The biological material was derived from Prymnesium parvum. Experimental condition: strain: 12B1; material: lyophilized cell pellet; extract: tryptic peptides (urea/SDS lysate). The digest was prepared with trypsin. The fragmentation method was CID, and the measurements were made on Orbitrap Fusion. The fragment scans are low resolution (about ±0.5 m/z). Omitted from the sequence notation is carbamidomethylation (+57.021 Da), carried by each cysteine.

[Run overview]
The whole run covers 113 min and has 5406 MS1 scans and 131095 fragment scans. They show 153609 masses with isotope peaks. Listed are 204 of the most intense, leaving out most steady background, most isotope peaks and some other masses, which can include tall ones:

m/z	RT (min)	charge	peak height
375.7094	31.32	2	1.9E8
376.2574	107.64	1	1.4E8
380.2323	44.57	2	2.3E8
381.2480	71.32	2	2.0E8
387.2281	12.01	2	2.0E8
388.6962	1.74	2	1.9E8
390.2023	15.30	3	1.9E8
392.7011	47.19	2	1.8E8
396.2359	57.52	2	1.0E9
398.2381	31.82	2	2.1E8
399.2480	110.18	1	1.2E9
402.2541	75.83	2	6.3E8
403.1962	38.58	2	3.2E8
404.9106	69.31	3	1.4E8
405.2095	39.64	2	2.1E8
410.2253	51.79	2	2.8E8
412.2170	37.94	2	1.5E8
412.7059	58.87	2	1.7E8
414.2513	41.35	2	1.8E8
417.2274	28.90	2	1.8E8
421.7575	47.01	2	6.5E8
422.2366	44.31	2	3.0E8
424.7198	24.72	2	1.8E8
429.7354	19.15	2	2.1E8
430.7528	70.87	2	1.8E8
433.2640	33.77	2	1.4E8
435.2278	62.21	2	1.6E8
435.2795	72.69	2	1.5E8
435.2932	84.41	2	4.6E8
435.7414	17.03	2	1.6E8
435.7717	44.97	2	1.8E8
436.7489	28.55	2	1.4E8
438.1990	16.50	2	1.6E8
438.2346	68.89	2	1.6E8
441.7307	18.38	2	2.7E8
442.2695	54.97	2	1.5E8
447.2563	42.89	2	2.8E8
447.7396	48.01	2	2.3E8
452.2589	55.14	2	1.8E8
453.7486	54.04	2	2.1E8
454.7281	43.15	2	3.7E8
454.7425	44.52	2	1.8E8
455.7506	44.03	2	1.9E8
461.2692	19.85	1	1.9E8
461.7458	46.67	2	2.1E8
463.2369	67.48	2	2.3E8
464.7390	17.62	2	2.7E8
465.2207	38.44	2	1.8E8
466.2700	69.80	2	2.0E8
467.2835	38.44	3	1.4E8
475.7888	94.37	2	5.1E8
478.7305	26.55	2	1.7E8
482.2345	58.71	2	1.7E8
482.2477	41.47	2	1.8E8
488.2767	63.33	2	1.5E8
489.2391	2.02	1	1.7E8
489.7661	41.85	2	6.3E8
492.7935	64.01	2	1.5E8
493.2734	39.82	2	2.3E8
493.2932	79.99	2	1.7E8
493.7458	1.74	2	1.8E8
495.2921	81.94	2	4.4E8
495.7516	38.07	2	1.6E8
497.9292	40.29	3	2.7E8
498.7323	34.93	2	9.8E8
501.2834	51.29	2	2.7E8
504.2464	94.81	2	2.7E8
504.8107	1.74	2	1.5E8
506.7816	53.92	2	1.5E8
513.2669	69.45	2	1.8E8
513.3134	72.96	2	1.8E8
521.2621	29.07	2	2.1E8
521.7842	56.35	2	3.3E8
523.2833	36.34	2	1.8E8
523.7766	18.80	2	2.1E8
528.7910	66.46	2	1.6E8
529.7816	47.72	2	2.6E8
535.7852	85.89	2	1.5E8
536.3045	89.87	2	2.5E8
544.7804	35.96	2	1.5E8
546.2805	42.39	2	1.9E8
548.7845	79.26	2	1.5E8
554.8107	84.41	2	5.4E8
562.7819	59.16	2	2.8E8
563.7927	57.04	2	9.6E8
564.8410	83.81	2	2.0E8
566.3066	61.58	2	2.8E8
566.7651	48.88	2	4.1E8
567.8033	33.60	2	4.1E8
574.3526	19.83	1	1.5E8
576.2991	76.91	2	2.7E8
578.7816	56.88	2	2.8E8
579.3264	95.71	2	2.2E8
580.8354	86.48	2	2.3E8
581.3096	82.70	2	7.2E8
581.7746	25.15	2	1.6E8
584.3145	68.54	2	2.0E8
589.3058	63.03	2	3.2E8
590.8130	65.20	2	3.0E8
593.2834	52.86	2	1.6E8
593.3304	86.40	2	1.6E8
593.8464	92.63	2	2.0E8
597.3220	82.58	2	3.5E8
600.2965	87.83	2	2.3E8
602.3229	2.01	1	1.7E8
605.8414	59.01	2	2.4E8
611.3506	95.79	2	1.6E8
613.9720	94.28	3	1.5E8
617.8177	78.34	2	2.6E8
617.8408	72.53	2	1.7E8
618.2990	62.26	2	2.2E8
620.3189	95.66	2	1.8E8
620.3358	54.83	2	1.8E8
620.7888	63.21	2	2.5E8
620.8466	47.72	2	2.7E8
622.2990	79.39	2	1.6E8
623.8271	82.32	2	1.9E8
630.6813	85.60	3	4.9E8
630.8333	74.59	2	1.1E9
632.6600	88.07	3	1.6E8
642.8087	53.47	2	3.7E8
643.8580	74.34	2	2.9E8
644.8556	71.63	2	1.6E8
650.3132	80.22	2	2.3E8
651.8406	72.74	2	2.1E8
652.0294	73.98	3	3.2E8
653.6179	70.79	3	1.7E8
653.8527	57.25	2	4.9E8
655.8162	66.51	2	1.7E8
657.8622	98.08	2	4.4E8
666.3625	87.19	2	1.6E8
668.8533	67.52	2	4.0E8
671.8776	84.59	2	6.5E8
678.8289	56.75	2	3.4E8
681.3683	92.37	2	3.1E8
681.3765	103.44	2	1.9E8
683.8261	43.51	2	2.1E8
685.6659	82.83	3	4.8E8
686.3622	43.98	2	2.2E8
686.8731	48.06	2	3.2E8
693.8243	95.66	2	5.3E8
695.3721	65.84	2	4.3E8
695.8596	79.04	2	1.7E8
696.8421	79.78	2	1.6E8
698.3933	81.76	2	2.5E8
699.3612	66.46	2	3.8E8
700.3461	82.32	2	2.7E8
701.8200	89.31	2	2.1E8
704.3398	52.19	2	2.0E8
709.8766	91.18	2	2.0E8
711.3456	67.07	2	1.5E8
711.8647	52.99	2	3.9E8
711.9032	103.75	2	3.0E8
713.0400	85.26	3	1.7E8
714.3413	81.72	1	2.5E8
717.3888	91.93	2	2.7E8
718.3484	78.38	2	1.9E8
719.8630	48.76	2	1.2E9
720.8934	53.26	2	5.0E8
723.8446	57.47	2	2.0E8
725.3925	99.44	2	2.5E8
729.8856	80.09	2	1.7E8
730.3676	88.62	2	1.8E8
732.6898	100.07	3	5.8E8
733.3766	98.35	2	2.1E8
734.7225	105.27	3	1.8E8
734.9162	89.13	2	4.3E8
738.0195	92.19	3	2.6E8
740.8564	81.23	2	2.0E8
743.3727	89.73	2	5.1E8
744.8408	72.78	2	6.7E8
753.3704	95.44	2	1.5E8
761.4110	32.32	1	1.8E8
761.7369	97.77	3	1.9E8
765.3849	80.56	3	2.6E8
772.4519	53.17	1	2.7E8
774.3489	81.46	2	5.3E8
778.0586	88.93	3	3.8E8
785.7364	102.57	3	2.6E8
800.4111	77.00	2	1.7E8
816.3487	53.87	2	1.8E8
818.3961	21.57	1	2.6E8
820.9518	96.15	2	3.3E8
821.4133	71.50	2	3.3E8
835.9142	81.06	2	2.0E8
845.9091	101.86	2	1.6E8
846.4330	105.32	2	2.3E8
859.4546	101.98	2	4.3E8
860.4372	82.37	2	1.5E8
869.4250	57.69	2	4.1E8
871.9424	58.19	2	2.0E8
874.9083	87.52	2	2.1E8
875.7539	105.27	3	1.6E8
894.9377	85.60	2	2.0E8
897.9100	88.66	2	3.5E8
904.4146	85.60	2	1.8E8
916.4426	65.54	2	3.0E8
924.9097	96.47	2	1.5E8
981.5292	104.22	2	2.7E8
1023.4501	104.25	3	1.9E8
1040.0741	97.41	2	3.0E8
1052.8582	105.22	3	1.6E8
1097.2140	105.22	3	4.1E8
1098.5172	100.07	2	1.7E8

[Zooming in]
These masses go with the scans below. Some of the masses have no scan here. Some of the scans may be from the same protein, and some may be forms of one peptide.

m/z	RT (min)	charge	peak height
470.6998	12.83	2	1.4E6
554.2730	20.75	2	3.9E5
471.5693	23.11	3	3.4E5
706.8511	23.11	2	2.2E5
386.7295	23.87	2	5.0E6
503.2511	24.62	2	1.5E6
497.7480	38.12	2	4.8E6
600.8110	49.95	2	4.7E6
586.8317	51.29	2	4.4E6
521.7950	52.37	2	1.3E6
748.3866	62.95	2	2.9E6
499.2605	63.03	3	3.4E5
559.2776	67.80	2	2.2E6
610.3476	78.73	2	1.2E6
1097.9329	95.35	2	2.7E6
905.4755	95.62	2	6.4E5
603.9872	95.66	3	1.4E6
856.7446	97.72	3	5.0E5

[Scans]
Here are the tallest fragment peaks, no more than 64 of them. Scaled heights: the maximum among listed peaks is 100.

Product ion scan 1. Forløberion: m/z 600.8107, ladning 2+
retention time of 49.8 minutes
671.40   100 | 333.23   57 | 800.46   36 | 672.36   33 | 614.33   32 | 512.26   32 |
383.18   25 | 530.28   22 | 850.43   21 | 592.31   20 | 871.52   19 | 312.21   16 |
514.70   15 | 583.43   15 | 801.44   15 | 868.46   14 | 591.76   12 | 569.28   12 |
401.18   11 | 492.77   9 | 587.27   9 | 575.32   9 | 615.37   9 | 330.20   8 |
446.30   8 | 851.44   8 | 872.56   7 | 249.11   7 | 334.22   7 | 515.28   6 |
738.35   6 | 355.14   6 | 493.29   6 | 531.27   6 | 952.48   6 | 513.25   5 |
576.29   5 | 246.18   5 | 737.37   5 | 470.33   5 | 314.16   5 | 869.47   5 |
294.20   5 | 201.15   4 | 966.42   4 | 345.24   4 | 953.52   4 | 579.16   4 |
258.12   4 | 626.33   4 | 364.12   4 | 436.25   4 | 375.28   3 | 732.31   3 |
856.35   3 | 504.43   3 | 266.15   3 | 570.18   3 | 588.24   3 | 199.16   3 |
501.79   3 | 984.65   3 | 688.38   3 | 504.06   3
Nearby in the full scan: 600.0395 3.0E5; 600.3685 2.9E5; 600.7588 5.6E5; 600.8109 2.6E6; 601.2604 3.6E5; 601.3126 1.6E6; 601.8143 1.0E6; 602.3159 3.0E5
Match: ESLAEGPAISAR
Match probability: 0.99
Protein: Isochorismatase-like domain-containing protein (AB1Y20_012845, A0AB34ILW5)
Interpreted peaks: 246.18 is y2, 333.23 is y3, 446.30 is y4, 614.33 is y6, 671.40 is y7, 800.46 is y8, 871.52 is y9, 436.25 is y9^2, 984.65 is y10, 492.77 is y10^2, 330.20 is b3, 401.18 is b4, 530.28 is b5, 587.27 is b6, 868.46 is b9, 199.16 is b2-18, 312.21 is b3-18, 383.18 is b4-18, 512.26 is b5-18, 569.28 is b6-18, 737.37 is b8-18, 850.43 is b9-18, 591.76 is parent-18^2, 531.27 is b5 iso1, 570.18 is b6-18 iso1, 588.24 is b6 iso1, 615.37 is y6 iso1, 672.36 is y7 iso1, 801.44 is y8 iso1, 851.44 is b9-18 iso1, 869.47 is b9 iso1, 872.56 is y9 iso1

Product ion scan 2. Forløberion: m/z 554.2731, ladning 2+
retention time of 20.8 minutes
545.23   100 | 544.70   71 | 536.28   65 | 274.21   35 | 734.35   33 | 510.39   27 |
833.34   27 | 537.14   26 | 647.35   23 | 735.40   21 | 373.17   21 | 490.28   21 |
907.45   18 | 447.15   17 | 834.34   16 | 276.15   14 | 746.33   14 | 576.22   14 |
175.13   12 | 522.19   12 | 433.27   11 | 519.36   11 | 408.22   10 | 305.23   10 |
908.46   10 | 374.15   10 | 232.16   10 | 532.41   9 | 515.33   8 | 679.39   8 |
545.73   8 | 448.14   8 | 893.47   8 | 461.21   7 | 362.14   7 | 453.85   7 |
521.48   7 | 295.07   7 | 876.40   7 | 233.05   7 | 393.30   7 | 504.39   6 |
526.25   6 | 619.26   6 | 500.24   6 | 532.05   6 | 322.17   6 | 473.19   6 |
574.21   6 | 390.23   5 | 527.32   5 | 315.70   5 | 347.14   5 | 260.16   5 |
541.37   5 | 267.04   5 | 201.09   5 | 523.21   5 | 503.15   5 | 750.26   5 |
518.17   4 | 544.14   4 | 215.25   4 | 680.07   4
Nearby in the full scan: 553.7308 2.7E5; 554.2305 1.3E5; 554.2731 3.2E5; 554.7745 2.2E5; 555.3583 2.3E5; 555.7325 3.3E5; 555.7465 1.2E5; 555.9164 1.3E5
Match: LTM(+15.99)VAQTDGR
Match probability: 0.99
Protein: Cyclic nucleotide-binding domain-containing protein (AB1Y20_019843, A0AB34JVM0)
Interpreted peaks: 175.13 is y1, 232.16 is y2, 347.14 is y3, 576.22 is y5, 647.35 is y6, 746.33 is y7, 893.47 is y8, 447.15 is y8^2, 362.14 is b3, 461.21 is b4, 532.41 is b5, 433.27 is a4, 545.23 is parent-18^2

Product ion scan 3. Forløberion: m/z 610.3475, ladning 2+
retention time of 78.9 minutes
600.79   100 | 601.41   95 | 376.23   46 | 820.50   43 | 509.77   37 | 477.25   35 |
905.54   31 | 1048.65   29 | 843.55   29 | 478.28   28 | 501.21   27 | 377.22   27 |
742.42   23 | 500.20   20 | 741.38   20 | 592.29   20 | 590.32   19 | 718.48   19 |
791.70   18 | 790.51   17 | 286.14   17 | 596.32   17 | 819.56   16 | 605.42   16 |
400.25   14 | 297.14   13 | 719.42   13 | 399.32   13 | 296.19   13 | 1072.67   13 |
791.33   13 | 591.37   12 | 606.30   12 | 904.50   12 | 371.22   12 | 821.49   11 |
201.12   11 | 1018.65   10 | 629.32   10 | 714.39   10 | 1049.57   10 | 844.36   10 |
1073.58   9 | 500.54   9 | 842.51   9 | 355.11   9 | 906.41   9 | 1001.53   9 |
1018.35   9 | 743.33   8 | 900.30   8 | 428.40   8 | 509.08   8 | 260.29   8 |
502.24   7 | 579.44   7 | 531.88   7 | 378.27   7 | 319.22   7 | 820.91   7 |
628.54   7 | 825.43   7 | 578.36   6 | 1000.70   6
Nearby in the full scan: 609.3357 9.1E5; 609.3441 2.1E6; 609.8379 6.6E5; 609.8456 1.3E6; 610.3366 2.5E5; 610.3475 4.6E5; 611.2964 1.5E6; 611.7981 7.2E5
Match: GIDLTQ(+0.98)ITGTAK as its M+1 isotope
Match probability: 0.70
Alternatives: GIDLTQITGTAK as its M+2 isotope 0.15
The 1 Da shift has two readings: isotope or deamidation.
Protein: Dihydrolipoamide acetyltransferase component of pyruvate dehydrogenase complex (AB1Y20_007588, A0AB34IVB1)
Interpreted peaks (first sequence): 319.22 is y3, 376.23 is y4, 477.25 is y5, 590.32 is y6, 719.42 is y7, 820.50 is y8, 1048.65 is y10, 286.14 is b3, 399.32 is b4, 500.20 is b5, 629.32 is b6, 742.42 is b7, 843.55 is b8, 1001.53 is b10, 1072.67 is b11, 201.12 is y2-17, 825.43 is b8-18, 371.22 is a4, 714.39 is a7, 600.79 is parent-18^2, 743.33 is b7 iso1, 844.36 is b8 iso1, 1049.57 is y10 iso1, 1073.58 is b11 iso1

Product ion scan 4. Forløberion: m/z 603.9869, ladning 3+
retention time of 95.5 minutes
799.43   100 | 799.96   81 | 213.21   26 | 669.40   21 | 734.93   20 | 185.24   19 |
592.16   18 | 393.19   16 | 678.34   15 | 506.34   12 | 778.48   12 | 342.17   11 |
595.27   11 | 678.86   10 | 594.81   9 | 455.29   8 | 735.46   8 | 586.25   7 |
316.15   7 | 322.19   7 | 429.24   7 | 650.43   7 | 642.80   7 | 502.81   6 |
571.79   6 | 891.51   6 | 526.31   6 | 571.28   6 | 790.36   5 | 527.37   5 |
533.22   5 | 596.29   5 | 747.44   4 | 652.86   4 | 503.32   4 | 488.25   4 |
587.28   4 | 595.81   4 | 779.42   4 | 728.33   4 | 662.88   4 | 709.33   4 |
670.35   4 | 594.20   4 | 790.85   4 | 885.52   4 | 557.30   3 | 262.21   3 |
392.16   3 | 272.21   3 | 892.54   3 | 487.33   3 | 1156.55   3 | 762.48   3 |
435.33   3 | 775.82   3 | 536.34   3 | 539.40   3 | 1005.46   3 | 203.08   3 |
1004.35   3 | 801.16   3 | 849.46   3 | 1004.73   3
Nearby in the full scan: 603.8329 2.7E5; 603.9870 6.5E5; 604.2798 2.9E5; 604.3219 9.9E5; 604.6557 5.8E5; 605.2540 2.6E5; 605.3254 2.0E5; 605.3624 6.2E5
Match: LVEIAKPDFQYLMSR
Match probability: 0.99
Protein: Cyclic nucleotide-binding domain-containing protein (AB1Y20_019843, A0AB34JVM0)
Interpreted peaks: 262.21 is y2, 393.19 is y3, 506.34 is y4, 669.40 is y5, 1156.55 is y9, 642.80 is y10^2, 678.34 is y11^2, 734.93 is y12^2, 799.43 is y13^2, 213.21 is b2, 342.17 is b3, 455.29 is b4, 526.31 is b5, 652.86 is b11^2, 488.25 is y4-18, 185.24 is a2, 670.35 is y5 iso1

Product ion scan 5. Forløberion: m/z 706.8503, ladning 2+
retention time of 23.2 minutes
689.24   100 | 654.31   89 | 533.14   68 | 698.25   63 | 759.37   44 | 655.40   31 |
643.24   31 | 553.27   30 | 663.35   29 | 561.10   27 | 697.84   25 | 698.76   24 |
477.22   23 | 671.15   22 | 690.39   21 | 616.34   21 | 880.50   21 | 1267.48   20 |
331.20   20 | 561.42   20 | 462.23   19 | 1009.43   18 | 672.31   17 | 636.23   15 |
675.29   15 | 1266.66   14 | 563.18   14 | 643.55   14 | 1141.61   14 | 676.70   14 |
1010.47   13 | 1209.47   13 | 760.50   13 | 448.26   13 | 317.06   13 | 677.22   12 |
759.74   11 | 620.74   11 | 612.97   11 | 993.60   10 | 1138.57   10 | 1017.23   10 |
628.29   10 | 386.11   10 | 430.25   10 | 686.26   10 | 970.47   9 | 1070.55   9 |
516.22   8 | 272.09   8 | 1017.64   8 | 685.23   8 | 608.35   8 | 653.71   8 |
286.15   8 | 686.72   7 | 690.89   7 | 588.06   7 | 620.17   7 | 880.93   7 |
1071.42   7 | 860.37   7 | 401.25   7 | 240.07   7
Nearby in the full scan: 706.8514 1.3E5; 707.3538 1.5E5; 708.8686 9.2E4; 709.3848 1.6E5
Match: RDAPLTPEEQEK
Match probability: 0.99
Protein: RRM domain-containing protein (AB1Y20_002133, A0AB34JA45)
Interpreted peaks: 533.14 is y4, 759.37 is y6, 860.37 is y7, 1070.55 is y9, 1141.61 is y10, 272.09 is b2, 553.27 is b5, 654.31 is b6, 880.50 is b8, 1009.43 is b9, 1266.66 is b11, 516.22 is y4-17, 636.23 is b6-18, 698.25 is parent-18^2, 655.40 is b6 iso1, 1010.47 is b9 iso1, 1071.42 is y9 iso1

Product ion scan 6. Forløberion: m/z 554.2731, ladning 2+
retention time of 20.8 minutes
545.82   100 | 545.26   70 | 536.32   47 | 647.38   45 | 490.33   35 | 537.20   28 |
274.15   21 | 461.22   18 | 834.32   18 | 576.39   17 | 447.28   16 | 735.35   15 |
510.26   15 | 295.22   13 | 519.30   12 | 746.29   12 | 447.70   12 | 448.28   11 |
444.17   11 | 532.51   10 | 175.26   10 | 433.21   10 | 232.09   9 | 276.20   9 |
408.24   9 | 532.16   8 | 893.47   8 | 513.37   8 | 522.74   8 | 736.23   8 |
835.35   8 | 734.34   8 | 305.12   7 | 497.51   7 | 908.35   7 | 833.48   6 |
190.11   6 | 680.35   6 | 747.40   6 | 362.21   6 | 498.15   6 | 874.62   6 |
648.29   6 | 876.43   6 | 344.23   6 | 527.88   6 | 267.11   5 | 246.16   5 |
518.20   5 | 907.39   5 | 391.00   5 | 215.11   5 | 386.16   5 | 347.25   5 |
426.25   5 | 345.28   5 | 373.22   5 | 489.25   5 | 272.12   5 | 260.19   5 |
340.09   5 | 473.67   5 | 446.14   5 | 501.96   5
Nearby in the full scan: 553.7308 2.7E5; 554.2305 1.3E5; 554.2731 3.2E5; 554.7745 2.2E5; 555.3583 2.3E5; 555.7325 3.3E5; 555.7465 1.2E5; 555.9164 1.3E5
Same precursor as scan 2 and at about the same time. Recurring here: that scan's y1, y2, y3, y5, y6, y7, y8 and y8^2.
Match: LTM(+15.99)VAQTDGR
Match probability: 0.99
Protein: Cyclic nucleotide-binding domain-containing protein (AB1Y20_019843, A0AB34JVM0)
Interpreted peaks: 175.26 is y1, 232.09 is y2, 347.25 is y3, 576.39 is y5, 647.38 is y6, 746.29 is y7, 893.47 is y8, 447.28 is y8^2, 362.21 is b3, 461.22 is b4, 532.51 is b5, 344.23 is b3-18, 433.21 is a4, 545.26 is parent-18^2, 648.29 is y6 iso1, 747.40 is y7 iso1

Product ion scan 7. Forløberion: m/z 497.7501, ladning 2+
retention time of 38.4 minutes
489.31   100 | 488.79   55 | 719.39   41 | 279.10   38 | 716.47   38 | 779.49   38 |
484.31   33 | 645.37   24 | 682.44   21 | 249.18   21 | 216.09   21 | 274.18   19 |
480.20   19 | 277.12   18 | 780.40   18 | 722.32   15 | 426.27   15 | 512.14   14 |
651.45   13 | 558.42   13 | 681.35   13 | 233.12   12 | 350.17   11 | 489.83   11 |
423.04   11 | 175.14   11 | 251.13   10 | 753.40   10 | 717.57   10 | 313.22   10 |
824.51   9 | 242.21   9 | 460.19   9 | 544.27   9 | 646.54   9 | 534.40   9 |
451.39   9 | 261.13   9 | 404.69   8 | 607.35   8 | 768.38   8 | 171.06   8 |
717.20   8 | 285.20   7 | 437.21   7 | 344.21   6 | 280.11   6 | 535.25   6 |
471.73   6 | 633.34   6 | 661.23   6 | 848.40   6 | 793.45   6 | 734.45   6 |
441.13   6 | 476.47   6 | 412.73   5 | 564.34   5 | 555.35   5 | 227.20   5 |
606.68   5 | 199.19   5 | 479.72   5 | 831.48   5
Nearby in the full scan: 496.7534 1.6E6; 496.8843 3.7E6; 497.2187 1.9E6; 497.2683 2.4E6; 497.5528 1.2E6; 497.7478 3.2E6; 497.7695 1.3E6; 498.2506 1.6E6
Match: YDASGNLVR
Match probability: 0.99
Protein: Dihydrolipoamide acetyltransferase component of pyruvate dehydrogenase complex (AB1Y20_007588, A0AB34IVB1)
Interpreted peaks: 175.14 is y1, 274.18 is y2, 558.42 is y5, 645.37 is y6, 716.47 is y7, 831.48 is y8, 279.10 is b2, 350.17 is b3, 437.21 is b4, 484.31 is y4-17, 261.13 is b2-18, 251.13 is a2, 488.79 is parent-18^2, 646.54 is y6 iso1

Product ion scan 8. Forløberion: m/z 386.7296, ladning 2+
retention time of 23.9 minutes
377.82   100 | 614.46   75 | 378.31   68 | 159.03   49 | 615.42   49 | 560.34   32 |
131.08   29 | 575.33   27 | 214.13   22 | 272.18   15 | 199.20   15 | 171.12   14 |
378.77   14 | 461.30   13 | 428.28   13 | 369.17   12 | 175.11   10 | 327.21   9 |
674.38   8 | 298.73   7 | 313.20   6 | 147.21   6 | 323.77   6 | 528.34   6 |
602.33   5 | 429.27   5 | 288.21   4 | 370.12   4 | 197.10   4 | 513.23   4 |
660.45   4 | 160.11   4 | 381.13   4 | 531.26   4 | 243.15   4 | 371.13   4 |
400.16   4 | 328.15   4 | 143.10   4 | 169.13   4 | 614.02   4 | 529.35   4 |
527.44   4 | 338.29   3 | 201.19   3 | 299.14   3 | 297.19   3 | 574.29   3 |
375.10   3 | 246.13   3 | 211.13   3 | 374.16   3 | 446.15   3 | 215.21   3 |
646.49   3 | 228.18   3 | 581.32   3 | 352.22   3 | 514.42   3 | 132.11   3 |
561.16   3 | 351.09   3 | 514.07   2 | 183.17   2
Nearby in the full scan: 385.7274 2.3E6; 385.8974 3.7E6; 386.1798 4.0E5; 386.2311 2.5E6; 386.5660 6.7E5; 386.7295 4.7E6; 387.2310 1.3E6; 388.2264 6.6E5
Match: AVTPASVK
Match probability: 0.50
Protein: SAP domain-containing protein (AB1Y20_013178, A0AB34IMU0), if the peptide is right
Interpreted peaks: 147.21 is y1, 246.13 is y2, 602.33 is y6, 171.12 is b2, 272.18 is b3, 369.17 is b4, 228.18 is y2-18, 143.10 is a2, 377.82 is parent-18^2, 370.12 is b4 iso1

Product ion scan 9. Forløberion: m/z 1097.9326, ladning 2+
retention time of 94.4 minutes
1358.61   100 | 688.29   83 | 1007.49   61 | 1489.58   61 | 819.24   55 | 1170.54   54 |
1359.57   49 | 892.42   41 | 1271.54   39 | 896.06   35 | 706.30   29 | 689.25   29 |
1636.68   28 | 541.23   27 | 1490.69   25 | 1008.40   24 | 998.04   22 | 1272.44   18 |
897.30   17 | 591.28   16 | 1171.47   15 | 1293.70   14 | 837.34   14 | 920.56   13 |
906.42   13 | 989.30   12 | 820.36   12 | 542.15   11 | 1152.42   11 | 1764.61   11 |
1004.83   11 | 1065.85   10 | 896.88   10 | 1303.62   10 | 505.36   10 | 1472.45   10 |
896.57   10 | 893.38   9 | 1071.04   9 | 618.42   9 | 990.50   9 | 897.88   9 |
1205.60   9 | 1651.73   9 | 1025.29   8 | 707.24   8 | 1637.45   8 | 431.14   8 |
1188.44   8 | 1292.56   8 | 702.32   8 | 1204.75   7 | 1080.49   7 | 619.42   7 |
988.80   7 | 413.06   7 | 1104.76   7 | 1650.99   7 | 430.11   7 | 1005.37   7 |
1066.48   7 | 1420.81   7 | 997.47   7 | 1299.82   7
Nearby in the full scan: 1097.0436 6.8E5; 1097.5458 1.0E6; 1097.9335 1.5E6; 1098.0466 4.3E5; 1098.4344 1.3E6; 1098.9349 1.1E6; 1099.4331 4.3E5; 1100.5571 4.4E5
Match: not identified

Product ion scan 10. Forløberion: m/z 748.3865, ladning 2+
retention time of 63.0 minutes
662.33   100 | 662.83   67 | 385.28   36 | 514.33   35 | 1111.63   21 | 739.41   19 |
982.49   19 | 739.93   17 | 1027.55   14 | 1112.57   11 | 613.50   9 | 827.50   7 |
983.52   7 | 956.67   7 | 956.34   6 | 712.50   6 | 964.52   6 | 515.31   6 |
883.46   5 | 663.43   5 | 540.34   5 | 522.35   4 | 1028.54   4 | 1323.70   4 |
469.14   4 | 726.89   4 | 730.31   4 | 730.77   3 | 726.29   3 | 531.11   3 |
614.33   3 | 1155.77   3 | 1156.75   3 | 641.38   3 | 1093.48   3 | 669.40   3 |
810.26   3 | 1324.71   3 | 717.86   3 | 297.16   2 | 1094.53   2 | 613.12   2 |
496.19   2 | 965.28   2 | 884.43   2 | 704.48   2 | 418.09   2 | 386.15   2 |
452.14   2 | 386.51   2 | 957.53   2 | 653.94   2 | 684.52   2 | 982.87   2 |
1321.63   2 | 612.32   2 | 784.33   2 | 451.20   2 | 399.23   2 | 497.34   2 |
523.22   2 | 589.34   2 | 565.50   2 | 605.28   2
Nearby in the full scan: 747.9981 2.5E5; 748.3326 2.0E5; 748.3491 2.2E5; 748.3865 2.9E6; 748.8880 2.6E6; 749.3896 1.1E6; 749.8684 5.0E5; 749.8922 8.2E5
Match: ATPAQAEDVVEPIR
Match probability: 0.99
Protein: Dihydrolipoamide acetyltransferase component of pyruvate dehydrogenase complex (AB1Y20_007588, A0AB34IVB1)
Interpreted peaks: 385.28 is y3, 514.33 is y4, 613.50 is y5, 712.50 is y6, 827.50 is y7, 956.67 is y8, 1027.55 is y9, 1155.77 is y10, 1323.70 is y12, 662.33 is y12^2, 469.14 is b5, 540.34 is b6, 669.40 is b7, 784.33 is b8, 883.46 is b9, 982.49 is b10, 1111.63 is b11, 522.35 is b6-18, 964.52 is b10-18, 1093.48 is b11-18, 641.38 is a7, 739.41 is parent-18^2, 386.15 is y3 iso1, 515.31 is y4 iso1, 614.33 is y5 iso1, 884.43 is b9 iso1, 957.53 is y8 iso1, 1028.54 is y9 iso1, 1112.57 is b11 iso1, 1324.71 is y12 iso1

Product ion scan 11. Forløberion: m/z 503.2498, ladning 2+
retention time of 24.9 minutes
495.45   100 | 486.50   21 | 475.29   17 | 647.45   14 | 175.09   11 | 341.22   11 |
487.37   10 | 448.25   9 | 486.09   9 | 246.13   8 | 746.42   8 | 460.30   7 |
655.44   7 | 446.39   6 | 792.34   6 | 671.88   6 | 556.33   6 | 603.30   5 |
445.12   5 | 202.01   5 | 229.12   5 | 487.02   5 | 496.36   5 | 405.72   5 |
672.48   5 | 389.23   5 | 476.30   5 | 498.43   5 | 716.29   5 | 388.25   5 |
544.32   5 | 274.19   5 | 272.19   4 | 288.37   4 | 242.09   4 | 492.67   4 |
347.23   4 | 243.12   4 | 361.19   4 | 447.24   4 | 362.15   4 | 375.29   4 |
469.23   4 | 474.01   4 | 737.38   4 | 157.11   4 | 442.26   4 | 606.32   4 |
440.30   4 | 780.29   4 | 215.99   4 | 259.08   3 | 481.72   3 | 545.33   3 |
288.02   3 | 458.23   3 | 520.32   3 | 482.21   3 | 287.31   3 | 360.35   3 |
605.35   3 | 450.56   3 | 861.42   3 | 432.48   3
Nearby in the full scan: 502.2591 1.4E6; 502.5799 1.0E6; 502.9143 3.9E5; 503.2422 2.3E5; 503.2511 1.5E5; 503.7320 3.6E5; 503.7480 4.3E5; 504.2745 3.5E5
Match: not identified

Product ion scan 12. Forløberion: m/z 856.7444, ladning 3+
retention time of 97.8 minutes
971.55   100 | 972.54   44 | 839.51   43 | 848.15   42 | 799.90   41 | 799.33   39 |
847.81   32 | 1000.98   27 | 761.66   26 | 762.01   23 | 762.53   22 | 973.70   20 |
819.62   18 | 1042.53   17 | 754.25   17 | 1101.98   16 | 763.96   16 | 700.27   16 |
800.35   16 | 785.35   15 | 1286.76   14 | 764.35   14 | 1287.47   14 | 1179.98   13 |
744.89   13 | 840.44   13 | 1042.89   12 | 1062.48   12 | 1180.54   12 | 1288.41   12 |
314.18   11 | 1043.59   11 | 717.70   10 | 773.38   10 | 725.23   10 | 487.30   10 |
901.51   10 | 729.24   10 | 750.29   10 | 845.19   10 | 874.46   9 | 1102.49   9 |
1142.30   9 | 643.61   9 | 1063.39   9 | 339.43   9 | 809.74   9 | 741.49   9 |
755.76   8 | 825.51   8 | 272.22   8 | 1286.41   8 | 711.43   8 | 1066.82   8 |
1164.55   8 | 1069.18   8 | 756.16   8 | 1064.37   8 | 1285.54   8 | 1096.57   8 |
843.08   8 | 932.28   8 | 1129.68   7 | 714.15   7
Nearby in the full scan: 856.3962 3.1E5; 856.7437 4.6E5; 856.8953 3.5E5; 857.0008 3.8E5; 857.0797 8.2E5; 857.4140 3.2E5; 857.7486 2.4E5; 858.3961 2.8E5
Match: LPGVAMCGFEPETHAPGEVPFVAR
Match probability: 0.90
Protein: CS domain-containing protein (AB1Y20_021756, A0AB34JN35)
Interpreted peaks: 874.46 is y8, 971.55 is y9, 1042.53 is y10, 754.25 is y14^2, 1101.98 is y20^2, 729.24 is b7, 1062.48 is b10, 763.96 is b14^2, 799.33 is b15^2, 848.15 is b16^2, 711.43 is b7-18 or y19^3, 972.54 is y9 iso1, 1063.39 is b10 iso1

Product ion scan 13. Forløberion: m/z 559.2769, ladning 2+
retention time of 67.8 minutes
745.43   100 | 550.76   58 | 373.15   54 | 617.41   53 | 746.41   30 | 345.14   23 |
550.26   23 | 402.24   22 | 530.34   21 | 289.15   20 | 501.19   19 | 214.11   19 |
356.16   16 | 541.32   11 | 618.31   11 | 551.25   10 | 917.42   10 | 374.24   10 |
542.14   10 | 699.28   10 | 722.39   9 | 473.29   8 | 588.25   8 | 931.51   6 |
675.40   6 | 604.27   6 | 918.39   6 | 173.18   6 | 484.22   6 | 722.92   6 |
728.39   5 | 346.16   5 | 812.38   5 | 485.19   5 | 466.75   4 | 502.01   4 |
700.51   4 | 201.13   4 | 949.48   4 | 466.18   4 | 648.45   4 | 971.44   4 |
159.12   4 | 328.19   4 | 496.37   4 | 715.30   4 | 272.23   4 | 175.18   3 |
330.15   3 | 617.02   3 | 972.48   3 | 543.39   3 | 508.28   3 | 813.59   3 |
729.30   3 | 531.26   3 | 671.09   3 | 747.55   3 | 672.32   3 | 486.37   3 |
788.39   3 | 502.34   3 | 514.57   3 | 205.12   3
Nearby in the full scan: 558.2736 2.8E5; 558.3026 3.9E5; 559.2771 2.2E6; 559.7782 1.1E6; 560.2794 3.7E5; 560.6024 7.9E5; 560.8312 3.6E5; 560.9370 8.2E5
Match: WWQSGALNR
Match probability: 0.99
Protein: Isochorismatase-like domain-containing protein (AB1Y20_012845, A0AB34ILW5)
Interpreted peaks: 175.18 is y1, 289.15 is y2, 402.24 is y3, 473.29 is y4, 530.34 is y5, 617.41 is y6, 745.43 is y7, 931.51 is y8, 373.15 is b2, 501.19 is b3, 588.25 is b4, 272.23 is y2-17, 728.39 is y7-17, 356.16 is b2-17, 484.22 is b3-17, 699.28 is b6-17, 812.38 is b7-17, 345.14 is a2, 550.76 is parent-18^2, 374.24 is b2 iso1, 502.01 is b3 iso1, 531.26 is y5 iso1, 618.31 is y6 iso1, 729.30 is y7-17 iso1, 746.41 is y7 iso1

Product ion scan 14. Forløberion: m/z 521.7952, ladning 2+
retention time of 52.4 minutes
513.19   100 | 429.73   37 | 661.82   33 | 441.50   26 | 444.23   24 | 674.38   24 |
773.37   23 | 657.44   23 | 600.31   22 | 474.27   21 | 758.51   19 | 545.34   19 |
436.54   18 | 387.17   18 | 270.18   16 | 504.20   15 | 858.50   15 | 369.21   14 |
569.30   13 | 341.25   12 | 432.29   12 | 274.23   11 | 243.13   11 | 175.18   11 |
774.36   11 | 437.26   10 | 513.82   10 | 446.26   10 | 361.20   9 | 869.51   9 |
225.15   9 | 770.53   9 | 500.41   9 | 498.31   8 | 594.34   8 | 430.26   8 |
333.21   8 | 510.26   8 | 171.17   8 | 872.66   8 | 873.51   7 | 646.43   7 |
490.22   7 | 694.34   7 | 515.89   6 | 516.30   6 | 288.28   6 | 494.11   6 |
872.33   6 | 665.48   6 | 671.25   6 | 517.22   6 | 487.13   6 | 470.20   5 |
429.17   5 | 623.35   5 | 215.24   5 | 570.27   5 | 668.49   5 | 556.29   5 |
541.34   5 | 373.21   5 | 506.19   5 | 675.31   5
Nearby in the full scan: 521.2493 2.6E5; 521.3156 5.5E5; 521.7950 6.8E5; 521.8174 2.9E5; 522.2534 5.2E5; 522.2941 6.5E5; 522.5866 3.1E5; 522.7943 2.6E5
Match: VAVVEAGELR
Match probability: 0.99
Protein: Lycopene beta-cyclase (AB1Y20_013262, A0AB34IKQ5)
Interpreted peaks: 175.18 is y1, 288.28 is y2, 474.27 is y4, 545.34 is y5, 674.38 is y6, 773.37 is y7, 387.17 is y7^2, 171.17 is b2, 270.18 is b3, 369.21 is b4, 498.31 is b5, 569.30 is b6, 341.25 is a4, 541.34 is a6, 513.19 is parent-18^2, 570.27 is b6 iso1, 675.31 is y6 iso1, 774.36 is y7 iso1

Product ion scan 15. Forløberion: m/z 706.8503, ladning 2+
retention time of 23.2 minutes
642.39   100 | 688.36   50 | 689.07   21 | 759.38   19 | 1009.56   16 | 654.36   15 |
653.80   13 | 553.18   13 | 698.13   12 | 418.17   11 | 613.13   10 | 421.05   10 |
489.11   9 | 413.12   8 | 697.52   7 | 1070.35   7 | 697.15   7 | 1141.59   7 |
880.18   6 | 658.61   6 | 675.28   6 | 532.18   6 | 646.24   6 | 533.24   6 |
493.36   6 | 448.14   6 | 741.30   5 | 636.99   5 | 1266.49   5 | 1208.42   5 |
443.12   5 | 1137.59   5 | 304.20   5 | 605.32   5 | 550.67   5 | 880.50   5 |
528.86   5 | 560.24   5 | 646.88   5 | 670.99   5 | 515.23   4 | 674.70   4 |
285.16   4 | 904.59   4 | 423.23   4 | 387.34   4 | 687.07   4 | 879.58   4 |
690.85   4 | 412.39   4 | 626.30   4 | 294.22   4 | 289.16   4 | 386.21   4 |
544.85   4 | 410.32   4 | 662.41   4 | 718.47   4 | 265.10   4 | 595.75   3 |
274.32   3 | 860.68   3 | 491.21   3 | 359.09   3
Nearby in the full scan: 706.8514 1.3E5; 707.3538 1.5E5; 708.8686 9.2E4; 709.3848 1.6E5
Same precursor as scan 5 and at about the same time. Shared peaks include that scan's b5, b6, b8, b9, b11, y6 and y10.
Match: RDAPLTPEEQEK
Match probability: 0.99
Protein: RRM domain-containing protein (AB1Y20_002133, A0AB34JA45)
Interpreted peaks: 662.41 is y5, 759.38 is y6, 1141.59 is y10, 553.18 is b5, 654.36 is b6, 880.50 is b8, 1009.56 is b9, 1137.59 is b10, 1266.49 is b11, 386.21 is y3-18, 515.23 is y4-18, 741.30 is y6-18, 423.23 is b4-17, 698.13 is parent-18^2

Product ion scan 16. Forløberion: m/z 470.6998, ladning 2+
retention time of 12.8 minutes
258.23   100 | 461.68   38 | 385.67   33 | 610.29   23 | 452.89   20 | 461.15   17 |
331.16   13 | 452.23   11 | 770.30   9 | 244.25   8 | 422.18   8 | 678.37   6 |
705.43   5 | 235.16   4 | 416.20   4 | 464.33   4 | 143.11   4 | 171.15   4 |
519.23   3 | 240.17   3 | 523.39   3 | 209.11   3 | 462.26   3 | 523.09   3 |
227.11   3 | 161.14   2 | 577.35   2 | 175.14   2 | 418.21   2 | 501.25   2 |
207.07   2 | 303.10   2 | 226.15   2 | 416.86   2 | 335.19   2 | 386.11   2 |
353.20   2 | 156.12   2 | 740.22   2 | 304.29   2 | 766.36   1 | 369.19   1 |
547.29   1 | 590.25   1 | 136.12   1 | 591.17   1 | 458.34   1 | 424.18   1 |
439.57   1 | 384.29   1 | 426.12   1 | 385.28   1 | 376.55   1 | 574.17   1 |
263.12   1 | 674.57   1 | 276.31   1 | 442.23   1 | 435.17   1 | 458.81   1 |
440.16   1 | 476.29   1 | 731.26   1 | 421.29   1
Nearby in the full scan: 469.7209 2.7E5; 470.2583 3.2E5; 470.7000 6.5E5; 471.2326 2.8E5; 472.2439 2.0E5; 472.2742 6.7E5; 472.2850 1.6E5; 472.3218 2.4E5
Match: GLCSTSCR
Match probability: 0.99
Protein: Uncharacterized protein (AB1Y20_019323, A0AB34JTN7)
Interpreted peaks: 175.14 is y1, 422.18 is y3, 523.39 is y4, 610.29 is y5, 770.30 is y6, 385.67 is y6^2, 171.15 is b2, 331.16 is b3, 418.21 is b4, 519.23 is b5, 501.25 is b5-18, 143.11 is a2, 461.68 is parent-18^2

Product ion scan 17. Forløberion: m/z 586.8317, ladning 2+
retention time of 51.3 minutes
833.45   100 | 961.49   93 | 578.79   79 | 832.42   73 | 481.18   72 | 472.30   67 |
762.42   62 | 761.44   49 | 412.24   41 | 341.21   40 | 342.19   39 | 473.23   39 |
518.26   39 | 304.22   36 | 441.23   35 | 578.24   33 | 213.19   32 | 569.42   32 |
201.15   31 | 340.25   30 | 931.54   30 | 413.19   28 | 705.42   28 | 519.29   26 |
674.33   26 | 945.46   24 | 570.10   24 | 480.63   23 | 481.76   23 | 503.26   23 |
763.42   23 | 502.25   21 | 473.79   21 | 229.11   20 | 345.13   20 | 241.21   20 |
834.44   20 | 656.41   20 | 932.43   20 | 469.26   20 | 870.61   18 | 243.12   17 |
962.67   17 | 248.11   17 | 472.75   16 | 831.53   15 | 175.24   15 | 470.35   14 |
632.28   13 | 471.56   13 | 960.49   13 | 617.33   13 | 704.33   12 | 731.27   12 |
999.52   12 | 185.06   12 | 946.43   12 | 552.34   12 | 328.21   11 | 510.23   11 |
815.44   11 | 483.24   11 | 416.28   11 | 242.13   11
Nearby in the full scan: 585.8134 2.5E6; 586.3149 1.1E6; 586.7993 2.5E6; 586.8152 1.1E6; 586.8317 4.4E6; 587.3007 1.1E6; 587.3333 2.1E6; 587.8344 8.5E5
Match: IVQAGSVTLER
Match probability: 0.99
Protein: Cyclic nucleotide-binding domain-containing protein (AB1Y20_019843, A0AB34JVM0)
Interpreted peaks: 175.24 is y1, 304.22 is y2, 518.26 is y4, 617.33 is y5, 704.33 is y6, 761.44 is y7, 832.42 is y8, 960.49 is y9, 213.19 is b2, 341.21 is b3, 412.24 is b4, 469.26 is b5, 815.44 is y8-17, 185.06 is a2, 578.79 is parent-17^2

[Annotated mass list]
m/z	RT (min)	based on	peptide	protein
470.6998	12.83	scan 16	GLCSTSCR	Uncharacterized protein (A0AB34JTN7)
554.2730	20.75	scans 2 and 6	LTM(+15.99)VAQTDGR	Cyclic nucleotide-binding domain-containing protein (A0AB34JVM0)
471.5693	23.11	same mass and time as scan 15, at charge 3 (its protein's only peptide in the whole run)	RDAPLTPEEQEK	RRM domain-containing protein (A0AB34JA45) (rests on one peptide)
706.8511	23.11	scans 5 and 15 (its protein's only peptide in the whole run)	RDAPLTPEEQEK	RRM domain-containing protein (A0AB34JA45) (rests on one peptide)
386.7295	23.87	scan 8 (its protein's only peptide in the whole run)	AVTPASVK (uncertain)	SAP domain-containing protein (A0AB34IMU0), if the peptide is right (rests on one peptide)
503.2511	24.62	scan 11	unknown	-
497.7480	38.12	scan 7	YDASGNLVR	Dihydrolipoamide acetyltransferase component of pyruvate dehydrogenase complex (A0AB34IVB1)
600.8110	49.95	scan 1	ESLAEGPAISAR	Isochorismatase-like domain-containing protein (A0AB34ILW5)
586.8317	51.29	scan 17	IVQAGSVTLER	Cyclic nucleotide-binding domain-containing protein (A0AB34JVM0)
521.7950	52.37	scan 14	VAVVEAGELR	Lycopene beta-cyclase (A0AB34IKQ5)
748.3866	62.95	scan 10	ATPAQAEDVVEPIR	Dihydrolipoamide acetyltransferase component of pyruvate dehydrogenase complex (A0AB34IVB1)
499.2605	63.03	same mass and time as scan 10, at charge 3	ATPAQAEDVVEPIR	Dihydrolipoamide acetyltransferase component of pyruvate dehydrogenase complex (A0AB34IVB1)
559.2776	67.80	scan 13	WWQSGALNR	Isochorismatase-like domain-containing protein (A0AB34ILW5)
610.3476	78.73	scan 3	GIDLTQ(+0.98)ITGTAK as its M+1 isotope (uncertain)	Dihydrolipoamide acetyltransferase component of pyruvate dehydrogenase complex (A0AB34IVB1)
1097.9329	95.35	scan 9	unknown	-
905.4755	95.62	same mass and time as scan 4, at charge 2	LVEIAKPDFQYLMSR	Cyclic nucleotide-binding domain-containing protein (A0AB34JVM0)
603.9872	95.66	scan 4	LVEIAKPDFQYLMSR	Cyclic nucleotide-binding domain-containing protein (A0AB34JVM0)
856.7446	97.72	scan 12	LPGVAMCGFEPETHAPGEVPFVAR	CS domain-containing protein (A0AB34JN35)

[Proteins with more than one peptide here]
- Scans 1 and 13: 2 peptides of Isochorismatase-like domain-containing protein (AB1Y20_012845, A0AB34ILW5). These scans cover residues 23-31 and 46-57 of its 265 residues.
- Scans 2, 4, 6 and 17: 3 peptides of Cyclic nucleotide-binding domain-containing protein (AB1Y20_019843, A0AB34JVM0). These scans cover residues 734-744, 781-795 and 900-909 of its 939 residues.
- Scans 3, 7 and 10: 3 peptides of Dihydrolipoamide acetyltransferase component of pyruvate dehydrogenase complex (AB1Y20_007588, A0AB34IVB1). These scans cover residues 274-285, 326-339 and 515-523 of its 564 residues.